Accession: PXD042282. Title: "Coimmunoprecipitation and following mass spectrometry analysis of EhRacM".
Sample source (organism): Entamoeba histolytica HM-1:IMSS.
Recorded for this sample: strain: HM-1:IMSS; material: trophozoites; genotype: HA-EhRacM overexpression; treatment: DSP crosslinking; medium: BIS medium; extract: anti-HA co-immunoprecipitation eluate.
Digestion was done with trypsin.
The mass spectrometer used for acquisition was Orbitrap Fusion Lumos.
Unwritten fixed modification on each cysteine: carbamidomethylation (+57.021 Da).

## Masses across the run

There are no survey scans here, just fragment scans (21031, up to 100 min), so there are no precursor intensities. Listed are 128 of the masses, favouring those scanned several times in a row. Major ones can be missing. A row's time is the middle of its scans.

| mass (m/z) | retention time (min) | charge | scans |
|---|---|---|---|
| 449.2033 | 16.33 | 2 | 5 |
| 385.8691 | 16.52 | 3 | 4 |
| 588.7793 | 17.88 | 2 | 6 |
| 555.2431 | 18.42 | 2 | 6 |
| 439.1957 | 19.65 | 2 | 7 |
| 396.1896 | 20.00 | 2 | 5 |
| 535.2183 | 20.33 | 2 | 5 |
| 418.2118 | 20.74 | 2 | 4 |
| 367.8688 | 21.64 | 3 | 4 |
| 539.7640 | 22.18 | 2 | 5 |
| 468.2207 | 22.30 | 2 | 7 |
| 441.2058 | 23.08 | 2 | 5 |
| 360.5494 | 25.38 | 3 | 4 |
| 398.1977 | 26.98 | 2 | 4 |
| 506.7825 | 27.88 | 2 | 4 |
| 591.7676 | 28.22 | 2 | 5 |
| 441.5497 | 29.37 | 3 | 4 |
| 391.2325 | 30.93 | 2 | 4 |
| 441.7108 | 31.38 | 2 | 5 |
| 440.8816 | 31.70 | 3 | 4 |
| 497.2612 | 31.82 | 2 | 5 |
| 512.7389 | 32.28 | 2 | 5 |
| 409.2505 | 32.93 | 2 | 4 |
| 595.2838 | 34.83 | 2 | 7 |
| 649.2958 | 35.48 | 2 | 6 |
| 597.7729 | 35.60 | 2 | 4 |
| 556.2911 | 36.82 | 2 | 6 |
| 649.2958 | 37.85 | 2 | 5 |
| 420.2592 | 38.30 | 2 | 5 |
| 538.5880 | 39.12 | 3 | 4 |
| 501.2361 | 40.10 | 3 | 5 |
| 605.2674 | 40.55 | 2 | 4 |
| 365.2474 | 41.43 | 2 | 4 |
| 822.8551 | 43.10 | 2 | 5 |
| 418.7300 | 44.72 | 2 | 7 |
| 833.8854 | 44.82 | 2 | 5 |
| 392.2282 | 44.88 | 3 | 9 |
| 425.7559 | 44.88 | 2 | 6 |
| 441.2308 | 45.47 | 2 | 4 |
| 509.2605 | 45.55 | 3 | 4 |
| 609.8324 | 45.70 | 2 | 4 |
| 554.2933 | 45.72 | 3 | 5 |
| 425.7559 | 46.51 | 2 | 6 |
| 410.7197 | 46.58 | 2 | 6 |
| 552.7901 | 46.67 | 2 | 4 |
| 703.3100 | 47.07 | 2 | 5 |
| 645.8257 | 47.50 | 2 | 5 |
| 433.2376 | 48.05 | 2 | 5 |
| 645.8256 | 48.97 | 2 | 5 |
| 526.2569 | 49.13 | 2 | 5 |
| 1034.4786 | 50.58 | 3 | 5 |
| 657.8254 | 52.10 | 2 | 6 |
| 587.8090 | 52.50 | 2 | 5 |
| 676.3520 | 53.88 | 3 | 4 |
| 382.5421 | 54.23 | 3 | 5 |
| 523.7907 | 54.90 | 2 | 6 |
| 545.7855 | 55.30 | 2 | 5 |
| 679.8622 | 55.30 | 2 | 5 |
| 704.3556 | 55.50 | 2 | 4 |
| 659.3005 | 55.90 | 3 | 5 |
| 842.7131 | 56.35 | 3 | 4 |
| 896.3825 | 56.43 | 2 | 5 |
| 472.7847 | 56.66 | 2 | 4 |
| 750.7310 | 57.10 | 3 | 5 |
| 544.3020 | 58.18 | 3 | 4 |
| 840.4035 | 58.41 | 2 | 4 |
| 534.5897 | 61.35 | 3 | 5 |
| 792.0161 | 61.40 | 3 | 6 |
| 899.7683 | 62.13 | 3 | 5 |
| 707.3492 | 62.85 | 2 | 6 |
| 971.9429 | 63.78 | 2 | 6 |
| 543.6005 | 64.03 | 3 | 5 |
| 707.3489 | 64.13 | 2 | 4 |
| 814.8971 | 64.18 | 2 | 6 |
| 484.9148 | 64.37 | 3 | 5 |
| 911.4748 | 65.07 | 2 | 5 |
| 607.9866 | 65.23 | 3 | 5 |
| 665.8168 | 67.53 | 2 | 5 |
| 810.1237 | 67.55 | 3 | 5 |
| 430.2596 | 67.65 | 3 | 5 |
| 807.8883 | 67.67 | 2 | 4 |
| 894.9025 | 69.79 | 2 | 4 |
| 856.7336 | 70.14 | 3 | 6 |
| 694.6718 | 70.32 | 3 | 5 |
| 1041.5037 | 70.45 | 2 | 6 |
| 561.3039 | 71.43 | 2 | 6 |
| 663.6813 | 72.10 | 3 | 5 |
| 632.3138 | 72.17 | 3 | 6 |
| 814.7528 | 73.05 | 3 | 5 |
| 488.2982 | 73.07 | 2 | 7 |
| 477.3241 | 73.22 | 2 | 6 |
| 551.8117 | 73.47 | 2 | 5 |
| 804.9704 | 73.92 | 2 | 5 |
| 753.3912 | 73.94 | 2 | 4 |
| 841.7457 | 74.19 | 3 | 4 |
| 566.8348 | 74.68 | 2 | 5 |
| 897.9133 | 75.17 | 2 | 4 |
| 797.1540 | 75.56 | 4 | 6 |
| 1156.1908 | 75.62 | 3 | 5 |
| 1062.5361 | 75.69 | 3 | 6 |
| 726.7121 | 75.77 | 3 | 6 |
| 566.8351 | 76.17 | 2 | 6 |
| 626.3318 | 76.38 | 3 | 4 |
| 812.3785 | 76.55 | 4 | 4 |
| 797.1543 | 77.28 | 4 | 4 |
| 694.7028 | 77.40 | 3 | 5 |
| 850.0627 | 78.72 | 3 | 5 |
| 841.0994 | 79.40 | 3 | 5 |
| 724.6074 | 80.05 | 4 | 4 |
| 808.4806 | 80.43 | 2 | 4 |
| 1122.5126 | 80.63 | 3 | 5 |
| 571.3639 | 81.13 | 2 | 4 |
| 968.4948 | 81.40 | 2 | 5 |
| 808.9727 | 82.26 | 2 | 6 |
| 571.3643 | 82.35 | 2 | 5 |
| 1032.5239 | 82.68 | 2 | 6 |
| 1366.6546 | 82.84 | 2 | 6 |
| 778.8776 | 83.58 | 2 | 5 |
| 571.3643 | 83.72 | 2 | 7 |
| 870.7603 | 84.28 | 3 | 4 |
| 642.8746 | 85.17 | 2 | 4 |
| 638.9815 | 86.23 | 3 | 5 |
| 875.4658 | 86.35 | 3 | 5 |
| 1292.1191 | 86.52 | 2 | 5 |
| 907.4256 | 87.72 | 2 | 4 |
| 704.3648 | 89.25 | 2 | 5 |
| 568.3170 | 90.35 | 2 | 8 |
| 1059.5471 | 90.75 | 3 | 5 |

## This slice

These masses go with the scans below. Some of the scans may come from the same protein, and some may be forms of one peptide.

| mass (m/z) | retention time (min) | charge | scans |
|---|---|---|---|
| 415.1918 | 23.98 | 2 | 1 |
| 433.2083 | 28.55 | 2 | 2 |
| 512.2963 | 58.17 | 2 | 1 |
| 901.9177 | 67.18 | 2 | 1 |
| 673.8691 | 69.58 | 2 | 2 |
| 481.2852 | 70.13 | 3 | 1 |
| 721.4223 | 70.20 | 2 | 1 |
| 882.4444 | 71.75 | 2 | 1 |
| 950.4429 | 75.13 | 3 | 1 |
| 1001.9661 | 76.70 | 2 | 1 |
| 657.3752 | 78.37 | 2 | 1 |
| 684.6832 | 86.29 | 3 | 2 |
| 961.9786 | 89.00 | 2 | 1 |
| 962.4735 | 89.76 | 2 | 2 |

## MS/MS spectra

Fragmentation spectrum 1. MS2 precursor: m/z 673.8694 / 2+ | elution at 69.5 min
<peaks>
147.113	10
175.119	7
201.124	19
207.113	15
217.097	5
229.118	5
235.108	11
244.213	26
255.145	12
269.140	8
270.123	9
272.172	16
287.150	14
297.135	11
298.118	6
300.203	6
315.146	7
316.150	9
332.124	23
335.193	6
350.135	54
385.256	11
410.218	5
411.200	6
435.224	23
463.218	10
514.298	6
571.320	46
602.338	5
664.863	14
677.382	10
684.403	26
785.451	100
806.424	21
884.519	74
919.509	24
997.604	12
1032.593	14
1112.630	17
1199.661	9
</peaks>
Ranking: {"FSDIVTIGEIPR": "99%"}
Source protein: Protein transport protein Sec24, putative (EHI_048310, A0A8U0WPL7)
Annotation: y1 (175.119); internal-VT (201.124); a2 (207.113); b2-H2O (217.097); internal-DI (229.118); b2 (235.108); y2-NH3 (255.145); y2 (272.172); internal-SDI (316.150); b3-H2O (332.124); b3 (350.135); y3 (385.256); a4 (435.224); b4 (463.218); y4 (514.298); y5 (571.320); precursor-H2O++ (664.863); y6 (684.403); y7 (785.451); y8 (884.519); y9 (997.604); y10 (1112.630); y11 (1199.661)

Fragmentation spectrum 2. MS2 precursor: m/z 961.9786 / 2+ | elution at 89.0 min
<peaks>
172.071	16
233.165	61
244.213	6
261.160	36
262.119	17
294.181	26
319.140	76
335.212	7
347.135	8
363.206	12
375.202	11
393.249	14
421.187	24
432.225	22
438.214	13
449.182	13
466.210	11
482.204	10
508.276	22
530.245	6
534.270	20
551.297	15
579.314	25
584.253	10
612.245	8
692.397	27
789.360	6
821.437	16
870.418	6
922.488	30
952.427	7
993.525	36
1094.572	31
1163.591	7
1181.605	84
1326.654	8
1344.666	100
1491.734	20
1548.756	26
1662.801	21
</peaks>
Ranking: {"IFNGFYSTATELADVFK": "99%"}
Source protein: Protein transport protein Sec24, putative (EHI_048310, A0A8U0WPL7)
Annotation: internal-NG (172.071); a2 (233.165); b2 (261.160); internal-FN (262.119); y2 (294.181); internal-FNG (319.140); b3 (375.202); y3 (393.249); b4 (432.225); internal-FNGF (466.210); internal-NGFY (482.204); y4 (508.276); y5 (579.314); y6 (692.397); y7 (821.437); y8 (922.488); y9 (993.525); y10 (1094.572); y11-H2O (1163.591); y11 (1181.605); y13 (1491.734); y14 (1548.756); y15 (1662.801)

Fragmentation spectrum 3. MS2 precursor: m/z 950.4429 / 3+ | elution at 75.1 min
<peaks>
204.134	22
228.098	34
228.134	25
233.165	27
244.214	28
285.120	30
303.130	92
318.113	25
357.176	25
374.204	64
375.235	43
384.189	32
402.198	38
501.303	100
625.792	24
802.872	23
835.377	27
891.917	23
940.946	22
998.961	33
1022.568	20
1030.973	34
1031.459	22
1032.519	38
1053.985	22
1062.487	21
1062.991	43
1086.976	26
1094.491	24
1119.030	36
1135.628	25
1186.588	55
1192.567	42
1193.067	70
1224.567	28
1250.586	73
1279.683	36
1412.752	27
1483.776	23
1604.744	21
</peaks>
Ranking: {"SSAGVFIQDYLGDVM[Oxidation]PCKDM[Oxidation]IDTVR": "60%"}
Source protein: Protein transport protein Sec24, putative (EHI_048310, A0A8U0WPL7), if the peptide is right
Annotation: b3-H2O (228.098); internal-AGV (228.134); b4-H2O (285.120); b4 (303.130); internal-IQD (357.176); a5 (374.204); y3 (375.235); b5-H2O (384.189); b5 (402.198); y10++ (625.792); y18-CH4SO++ (1062.487); y18-CH4SO++ M+1 (1062.991); y18++ (1094.491); y10-CH4SO (1186.588); y20-CH4SO++ (1192.567); y20-CH4SO++ M+1 (1193.067); y20++ (1224.567); y10 (1250.586); y14-CH4SO (1604.744)

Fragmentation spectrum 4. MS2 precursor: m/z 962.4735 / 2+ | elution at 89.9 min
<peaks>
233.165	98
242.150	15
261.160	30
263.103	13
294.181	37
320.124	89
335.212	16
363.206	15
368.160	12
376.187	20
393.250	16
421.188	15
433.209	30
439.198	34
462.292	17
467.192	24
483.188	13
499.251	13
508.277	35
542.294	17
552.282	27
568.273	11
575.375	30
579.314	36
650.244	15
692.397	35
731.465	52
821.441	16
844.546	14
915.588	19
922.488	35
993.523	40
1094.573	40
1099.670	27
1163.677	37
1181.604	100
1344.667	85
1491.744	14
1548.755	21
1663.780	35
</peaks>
Compared with scan 2, the neutral mass is about 0.99 Da heavier. The peaks in common include scan 2's y6, y7, y8, y9, y10, y11, y13 and y14. Shifted by that mass: scan 2's b3 to 376.187, b4 to 433.209, y15 to 1663.780.
Ranking: {"IFN[Deamidated]GFYSTATELADVFK": "99%"}
Source protein: Protein transport protein Sec24, putative (EHI_048310, A0A8U0WPL7)
Annotation: a2 (233.165); b2 (261.160); internal-FN[Deamidated] (263.103); y2 (294.181); internal-FN[Deamidated]G (320.124); internal-GFY (368.160); b3 (376.187); y3 (393.250); b4 (433.209); internal-FN[Deamidated]GF (467.192); internal-N[Deamidated]GFY (483.188); y4 (508.277); y5 (579.314); y6 (692.397); y7 (821.441); y8 (922.488); y9 (993.523); y10 (1094.573); y11 (1181.604); y12 (1344.667); y13 (1491.744); y14 (1548.755); y15 (1663.780)

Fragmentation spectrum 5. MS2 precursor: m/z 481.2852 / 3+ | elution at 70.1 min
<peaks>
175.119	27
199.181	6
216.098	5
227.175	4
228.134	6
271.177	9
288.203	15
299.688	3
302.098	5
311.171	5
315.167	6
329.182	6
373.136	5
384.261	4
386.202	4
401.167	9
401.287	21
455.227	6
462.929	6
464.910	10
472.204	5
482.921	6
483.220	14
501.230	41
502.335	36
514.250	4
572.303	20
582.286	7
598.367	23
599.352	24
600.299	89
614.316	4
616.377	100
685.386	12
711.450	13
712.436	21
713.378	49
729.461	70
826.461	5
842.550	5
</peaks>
Ranking: {"KADADVILNTLIR": "99%"}
Source protein: Protein transport protein Sec24, putative (EHI_048310, A0A8U0WPL7)
Annotation: y1 (175.119); internal-IL-CO (199.181); internal-NT (216.098); internal-IL (227.175); internal-LN (228.134); y2-NH3 (271.177); y2 (288.203); y5-H2O++ (299.688); internal-DAD (302.098); internal-LNT-H2O (311.171); b3 (315.167); internal-LNT (329.182); internal-ADAD (373.136); y3-NH3 (384.261); b4 (386.202); internal-DADV (401.167); y3 (401.287); b5-H2O (483.220); b5 (501.230); y4 (502.335); a6 (572.303); b6-H2O (582.286); y5-H2O (598.367); y5-NH3 (599.352); b6 (600.299); y5 (616.377); a7 (685.386); y6-H2O (711.450); y6-NH3 (712.436); b7 (713.378); y6 (729.461); b8 (826.461); y7 (842.550)

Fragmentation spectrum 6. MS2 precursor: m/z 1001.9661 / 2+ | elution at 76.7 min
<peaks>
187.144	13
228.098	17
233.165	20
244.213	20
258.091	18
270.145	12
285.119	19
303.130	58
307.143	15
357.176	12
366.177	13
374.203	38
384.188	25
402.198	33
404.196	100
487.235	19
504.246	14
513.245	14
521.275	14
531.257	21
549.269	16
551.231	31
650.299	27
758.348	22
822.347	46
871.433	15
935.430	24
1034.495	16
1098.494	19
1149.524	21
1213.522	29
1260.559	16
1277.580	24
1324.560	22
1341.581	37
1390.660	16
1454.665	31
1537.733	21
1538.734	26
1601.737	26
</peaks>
Ranking: {"SSAGVFIQDYLGDVM[Oxidation]PCK": "99%"}
Source protein: Protein transport protein Sec24, putative (EHI_048310, A0A8U0WPL7)
Annotation: b3-H2O (228.098); internal-PC (258.091); b4-H2O (285.119); b4 (303.130); y2 (307.143); internal-IQD (357.176); a5 (374.203); b5-H2O (384.188); b5 (402.198); y3 (404.196); y4-CH4SO (487.235); internal-FIQD (504.246); a6 (521.275); b6-H2O (531.257); b6 (549.269); y4 (551.231); y5 (650.299); y7-CH4SO (758.348); y7 (822.347); y8-CH4SO (871.433); y8 (935.430); y9-CH4SO (1034.495); y9 (1098.494); y10-CH4SO (1149.524); y10 (1213.522); y11-CH4SO (1277.580); y11-NH3 (1324.560); y11 (1341.581); y12-CH4SO (1390.660); y12 (1454.665); y13-CH4SO (1537.733); y13-CH4SO M+1 (1538.734); y13 (1601.737)

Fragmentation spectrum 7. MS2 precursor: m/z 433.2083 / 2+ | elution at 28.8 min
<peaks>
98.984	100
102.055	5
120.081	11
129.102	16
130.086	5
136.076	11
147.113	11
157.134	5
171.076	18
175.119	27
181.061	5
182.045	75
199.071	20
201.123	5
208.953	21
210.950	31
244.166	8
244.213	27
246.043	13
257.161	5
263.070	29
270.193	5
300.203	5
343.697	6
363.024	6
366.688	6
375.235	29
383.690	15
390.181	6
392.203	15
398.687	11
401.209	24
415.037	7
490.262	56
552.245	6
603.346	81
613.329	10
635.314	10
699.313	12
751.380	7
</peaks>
Ranking: {"DM[Oxidation]IDTVR": "99%"}
Source protein: Protein transport protein Sec24, putative (EHI_048310, A0A8U0WPL7)
Annotation: y1 (175.119); b2-CH4SO (199.071); y2-NH3 (257.161); b2 (263.070); y6-H2O++ (366.688); y3 (375.235); precursor-CH4SO++ (401.209); y4 (490.262); y5 (603.346)

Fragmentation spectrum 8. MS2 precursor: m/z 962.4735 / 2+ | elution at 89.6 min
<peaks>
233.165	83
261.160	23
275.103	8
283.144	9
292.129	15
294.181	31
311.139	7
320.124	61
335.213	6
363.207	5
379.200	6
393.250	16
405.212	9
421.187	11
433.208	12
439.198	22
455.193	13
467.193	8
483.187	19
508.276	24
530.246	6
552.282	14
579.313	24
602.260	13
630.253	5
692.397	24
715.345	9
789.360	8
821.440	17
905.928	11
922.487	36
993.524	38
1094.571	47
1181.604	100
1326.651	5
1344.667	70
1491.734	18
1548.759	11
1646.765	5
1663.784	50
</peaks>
The same precursor as scan 4 and at about the same time. Recurring here: that scan's y8, y9, y10, y11, y12, y13, y14 and y15.
Ranking: {"IFN[Deamidated]GFYSTATELADVFK": "99%"}
Source protein: Protein transport protein Sec24, putative (EHI_048310, A0A8U0WPL7)
Annotation: a2 (233.165); b2 (261.160); internal-FY-CO (283.144); y2 (294.181); internal-FY (311.139); internal-FN[Deamidated]G (320.124); y3 (393.250); a4 (405.212); b4 (433.208); internal-GFYS (455.193); internal-FN[Deamidated]GF (467.193); internal-N[Deamidated]GFY (483.187); y4 (508.276); y5 (579.313); y6 (692.397); y7 (821.440); y16++ (905.928); y8 (922.487); y9 (993.524); y10 (1094.571); y11 (1181.604); y12-H2O (1326.651); y12 (1344.667); y13 (1491.734); y14 (1548.759); y15-NH3 (1646.765); y15 (1663.784)

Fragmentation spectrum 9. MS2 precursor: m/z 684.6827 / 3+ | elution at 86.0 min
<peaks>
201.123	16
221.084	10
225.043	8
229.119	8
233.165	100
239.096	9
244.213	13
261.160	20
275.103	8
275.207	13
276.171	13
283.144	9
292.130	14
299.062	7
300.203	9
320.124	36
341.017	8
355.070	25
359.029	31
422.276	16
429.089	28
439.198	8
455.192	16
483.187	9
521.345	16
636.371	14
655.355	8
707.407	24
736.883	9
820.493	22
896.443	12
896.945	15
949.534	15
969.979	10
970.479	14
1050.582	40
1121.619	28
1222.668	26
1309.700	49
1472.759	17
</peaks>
Compared with scan 4, this peptide measures about 128.09 Da heavier. The peaks in common include that scan's b2. Moved by the same mass: that scan's y2 to 422.276 (y3 here), y3 to 521.345 (y4 here), y4 to 636.371 (y5 here), y5 to 707.407 (y6 here), y6 to 820.493 (y7 here).
Ranking: {"IFN[Deamidated]GFYSTATELADVFKK": "95%"}
Source protein: Protein transport protein Sec24, putative (EHI_048310, A0A8U0WPL7)
Annotation: a2 (233.165); b2 (261.160); y2 (275.207); internal-FK (276.171); internal-FN[Deamidated]G (320.124); y3 (422.276); internal-GFYS (455.192); internal-N[Deamidated]GFY (483.187); y4 (521.345); y5 (636.371); y12++ (655.355); y6 (707.407); y13++ (736.883); y7 (820.493); y16++ (896.443); y16++ M+1 (896.945); y8 (949.534); y17++ (969.979); y17++ M+1 (970.479); y9 (1050.582); y10 (1121.619); y11 (1222.668); y12 (1309.700); y13 (1472.759)

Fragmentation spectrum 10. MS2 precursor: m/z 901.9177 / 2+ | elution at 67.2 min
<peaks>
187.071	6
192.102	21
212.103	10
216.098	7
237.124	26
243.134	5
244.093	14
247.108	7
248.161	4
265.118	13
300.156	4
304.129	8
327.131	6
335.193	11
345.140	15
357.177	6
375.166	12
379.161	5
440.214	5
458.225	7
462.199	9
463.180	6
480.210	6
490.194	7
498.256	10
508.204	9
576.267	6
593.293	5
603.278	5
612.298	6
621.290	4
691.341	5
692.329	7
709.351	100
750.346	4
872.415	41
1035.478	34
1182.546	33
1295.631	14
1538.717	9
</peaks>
Ranking: {"YTGGELFYYPNYSTK": "99%"}
Source protein: Protein transport protein Sec24, putative (EHI_048310, A0A8U0WPL7)
Annotation: internal-GE (187.071); internal-PN (212.103); internal-TGG (216.098); a2 (237.124); internal-EL (243.134); internal-GGE (244.093); b2-H2O (247.108); y2 (248.161); b2 (265.118); internal-GEL (300.156); b3-H2O (304.129); y3 (335.193); internal-TGGE (345.140); internal-GGEL (357.177); internal-YPN (375.166); b4 (379.161); internal-PNYS (462.199); a5 (480.210); b5-H2O (490.194); y4 (498.256); b5 (508.204); a6 (593.293); b6-H2O (603.278); y5 (612.298); b6 (621.290); y6-H2O (691.341); y6-NH3 (692.329); y6 (709.351); b7-H2O (750.346); y7 (872.415); y8 (1035.478); y9 (1182.546); y10 (1295.631); y13 (1538.717)

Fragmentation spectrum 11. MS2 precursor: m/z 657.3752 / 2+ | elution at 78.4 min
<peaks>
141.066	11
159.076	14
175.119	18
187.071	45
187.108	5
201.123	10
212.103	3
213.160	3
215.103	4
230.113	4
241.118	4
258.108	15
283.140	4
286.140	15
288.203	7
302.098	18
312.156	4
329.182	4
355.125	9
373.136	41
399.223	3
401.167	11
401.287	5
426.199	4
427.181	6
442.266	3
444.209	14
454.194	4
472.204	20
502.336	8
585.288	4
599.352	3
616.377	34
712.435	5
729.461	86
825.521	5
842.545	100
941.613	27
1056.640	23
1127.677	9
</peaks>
Relative to scan 5, the neutral mass is about 128.10 Da lighter. Recurring here: that scan's y1, y2, y3, y4, y5, y6 and y7. Moved by the same mass: that scan's b3 to 187.071 (b2 here), b4 to 258.108 (b3 here), b5 to 373.136 (b4 here), b6 to 472.204 (b5 here), b7 to 585.288 (b6 here).
Ranking: {"ADADVILNTLIR": "99%"}
Source protein: Protein transport protein Sec24, putative (EHI_048310, A0A8U0WPL7)
Annotation: a2 (159.076); y1 (175.119); b2 (187.071); internal-DV-CO (187.108); internal-VI (213.160); internal-DV (215.103); a3 (230.113); b3 (258.108); internal-ADV (286.140); y2 (288.203); internal-DAD (302.098); internal-LNT (329.182); b4-H2O (355.125); b4 (373.136); internal-ADVI (399.223); internal-DADV (401.167); y3 (401.287); internal-ILNT (442.266); a5 (444.209); b5-H2O (454.194); b5 (472.204); y4 (502.336); b6 (585.288); y5-NH3 (599.352); y5 (616.377); y6-NH3 (712.435); y6 (729.461); y7-NH3 (825.521); y7 (842.545); y8 (941.613); y9 (1056.640); y10 (1127.677)

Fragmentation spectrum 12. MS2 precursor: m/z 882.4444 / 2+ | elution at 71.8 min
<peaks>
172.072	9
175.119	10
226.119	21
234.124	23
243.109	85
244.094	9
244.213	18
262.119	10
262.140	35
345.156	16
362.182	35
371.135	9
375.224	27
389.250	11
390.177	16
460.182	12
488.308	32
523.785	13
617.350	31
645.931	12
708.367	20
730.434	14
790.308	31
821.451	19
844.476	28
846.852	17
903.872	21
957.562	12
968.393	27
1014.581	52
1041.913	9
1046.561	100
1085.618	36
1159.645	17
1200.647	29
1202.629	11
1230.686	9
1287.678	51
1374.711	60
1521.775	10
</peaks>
Ranking: {"AGNFSSDAGLNIELLDK": "99%"}
Source protein: Protein transport protein Sec24, putative (EHI_048310, A0A8U0WPL7)
Annotation: internal-GN (172.072); internal-NF-CO (234.124); b3 (243.109); internal-DAG (244.094); internal-NF (262.119); y2 (262.140); a4 (362.182); y3 (375.224); b4 (390.177); b5-NH3 (460.182); y4 (488.308); y5 (617.350); y6 (730.434); y7 (844.476); y8 (957.562); y9 (1014.581); y10 (1085.618); y11 (1200.647); y12 (1287.678); y13 (1374.711); y14 (1521.775)

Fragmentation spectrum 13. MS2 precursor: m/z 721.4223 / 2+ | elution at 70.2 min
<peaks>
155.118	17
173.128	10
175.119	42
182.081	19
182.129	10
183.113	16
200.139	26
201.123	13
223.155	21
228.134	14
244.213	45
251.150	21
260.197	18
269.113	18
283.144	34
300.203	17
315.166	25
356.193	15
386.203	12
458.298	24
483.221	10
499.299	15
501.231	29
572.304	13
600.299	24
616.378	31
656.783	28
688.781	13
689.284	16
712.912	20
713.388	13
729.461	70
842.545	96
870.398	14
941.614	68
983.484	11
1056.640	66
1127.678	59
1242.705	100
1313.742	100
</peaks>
Same neutral mass as scan 5, at another charge and at about the same time. The peaks in common include that scan's b4, b5, b6, b7, y1, y5, y6 and y7.
Ranking: {"KADADVILNTLIR": "99%"}
Source protein: Protein transport protein Sec24, putative (EHI_048310, A0A8U0WPL7)
Annotation: y1 (175.119); b2-H2O (182.129); b2-NH3 (183.113); b2 (200.139); internal-LN (228.134); b3 (315.166); b4 (386.203); b5-H2O (483.221); b5 (501.231); a6 (572.304); b6 (600.299); y5 (616.378); precursor-NH3++ (712.912); b7 (713.388); y6 (729.461); y7 (842.545); y8 (941.614); y9 (1056.640); y10 (1127.678); y11 (1242.705); y12 (1313.742)

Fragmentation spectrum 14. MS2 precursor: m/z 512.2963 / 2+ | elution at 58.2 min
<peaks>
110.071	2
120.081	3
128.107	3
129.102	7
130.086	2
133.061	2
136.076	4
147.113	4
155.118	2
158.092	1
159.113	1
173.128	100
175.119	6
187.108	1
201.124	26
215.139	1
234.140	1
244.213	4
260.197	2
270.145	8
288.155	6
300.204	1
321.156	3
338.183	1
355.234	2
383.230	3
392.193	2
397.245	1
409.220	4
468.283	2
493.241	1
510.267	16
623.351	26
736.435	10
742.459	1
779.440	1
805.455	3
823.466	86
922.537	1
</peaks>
Ranking: {"TVSILTAYR": "99%"}
Source protein: Protein transport protein Sec24, putative (EHI_048310, A0A8U0WPL7)
Annotation: imm. Y (136.076); y1-NH3 (158.092); internal-VS-CO (159.113); a2 (173.128); y1 (175.119); internal-VS (187.108); b2 (201.124); internal-LT (215.139); b3-H2O (270.145); b3 (288.155); y2-NH3 (321.156); y2 (338.183); b4-H2O (383.230); y3-NH3 (392.193); y3 (409.220); y4-NH3 (493.241); y4 (510.267); y5 (623.351); y6 (736.435); y7-H2O (805.455); y7 (823.466); y8 (922.537)

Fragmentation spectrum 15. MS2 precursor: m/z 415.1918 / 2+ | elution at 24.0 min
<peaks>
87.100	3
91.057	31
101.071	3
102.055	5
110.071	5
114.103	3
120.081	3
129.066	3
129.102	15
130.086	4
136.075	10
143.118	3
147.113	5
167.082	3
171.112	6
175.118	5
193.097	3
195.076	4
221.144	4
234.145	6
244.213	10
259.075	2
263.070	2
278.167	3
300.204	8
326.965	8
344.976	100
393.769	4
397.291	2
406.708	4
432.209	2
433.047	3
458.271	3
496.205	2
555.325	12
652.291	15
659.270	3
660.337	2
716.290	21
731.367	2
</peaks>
Ranking: {"IGYM[Oxidation]N[Deamidated]SK": "99%"}
Source protein: Protein transport protein Sec24, putative (EHI_048310, A0A8U0WPL7)
Annotation: y1-H2O (129.102); y1-NH3 (130.086); imm. Y (136.075); a2 (143.118); y1 (147.113); b2 (171.112); y2 (234.145); y4-CH4SO (432.209); y4 (496.205); y6-CH4SO (652.291); y5 (659.270); y6 (716.290)

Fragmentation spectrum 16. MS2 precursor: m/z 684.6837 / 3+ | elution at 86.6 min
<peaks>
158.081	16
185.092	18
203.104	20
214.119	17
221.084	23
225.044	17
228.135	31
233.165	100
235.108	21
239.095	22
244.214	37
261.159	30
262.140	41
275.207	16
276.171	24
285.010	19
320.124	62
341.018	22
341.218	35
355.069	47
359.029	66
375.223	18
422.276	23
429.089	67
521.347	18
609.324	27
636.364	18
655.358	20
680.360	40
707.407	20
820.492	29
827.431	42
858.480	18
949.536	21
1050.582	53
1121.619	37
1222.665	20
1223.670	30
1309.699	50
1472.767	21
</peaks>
Same precursor as scan 9. Recurring here: that scan's y7, y8, y9, y10, y11, y12, y12++ and y13.
Ranking: {"IFN[Deamidated]GFYSTATELADVFKK": "90%"}
Source protein: Protein transport protein Sec24, putative (EHI_048310, A0A8U0WPL7)
Annotation: a2 (233.165); b2 (261.159); y2 (275.207); internal-FN[Deamidated]G (320.124); y3 (422.276); y4 (521.347); y12++ (655.358); y6 (707.407); y7 (820.492); y8 (949.536); y9 (1050.582); y10 (1121.619); y11 (1222.665); y11 M+1 (1223.670); y12 (1309.699); y13 (1472.767)

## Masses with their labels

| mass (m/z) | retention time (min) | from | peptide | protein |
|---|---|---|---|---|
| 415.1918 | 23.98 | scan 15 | IGYM[Oxidation]N[Deamidated]SK | Protein transport protein Sec24, putative (A0A8U0WPL7) |
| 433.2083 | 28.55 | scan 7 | DM[Oxidation]IDTVR | Protein transport protein Sec24, putative (A0A8U0WPL7) |
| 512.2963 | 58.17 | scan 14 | TVSILTAYR | Protein transport protein Sec24, putative (A0A8U0WPL7) |
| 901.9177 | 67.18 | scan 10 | YTGGELFYYPNYSTK | Protein transport protein Sec24, putative (A0A8U0WPL7) |
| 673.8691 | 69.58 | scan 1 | FSDIVTIGEIPR | Protein transport protein Sec24, putative (A0A8U0WPL7) |
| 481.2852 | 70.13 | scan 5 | KADADVILNTLIR | Protein transport protein Sec24, putative (A0A8U0WPL7) |
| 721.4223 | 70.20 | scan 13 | KADADVILNTLIR | Protein transport protein Sec24, putative (A0A8U0WPL7) |
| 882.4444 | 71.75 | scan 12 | AGNFSSDAGLNIELLDK | Protein transport protein Sec24, putative (A0A8U0WPL7) |
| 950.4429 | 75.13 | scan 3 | SSAGVFIQDYLGDVM[Oxidation]PCKDM[Oxidation]IDTVR (uncertain) | Protein transport protein Sec24, putative (A0A8U0WPL7), if the peptide is right |
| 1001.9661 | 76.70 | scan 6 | SSAGVFIQDYLGDVM[Oxidation]PCK | Protein transport protein Sec24, putative (A0A8U0WPL7) |
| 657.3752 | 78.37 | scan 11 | ADADVILNTLIR | Protein transport protein Sec24, putative (A0A8U0WPL7) |
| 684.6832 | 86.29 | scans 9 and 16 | IFN[Deamidated]GFYSTATELADVFKK | Protein transport protein Sec24, putative (A0A8U0WPL7) |
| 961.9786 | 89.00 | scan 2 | IFNGFYSTATELADVFK | Protein transport protein Sec24, putative (A0A8U0WPL7) |
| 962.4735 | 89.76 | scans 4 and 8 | IFN[Deamidated]GFYSTATELADVFK | Protein transport protein Sec24, putative (A0A8U0WPL7) |

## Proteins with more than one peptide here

- Scans 1, 2, 4, 5, 6, 7, 8, 9, 10, 11, 12, 13, 14, 15 and 16: 11 peptides of Protein transport protein Sec24, putative (EHI_048310, A0A8U0WPL7). These scans cover residues 465-491, 518-549, 587-616 and 621-646 of its 876 residues. Scan 3 may belong here too.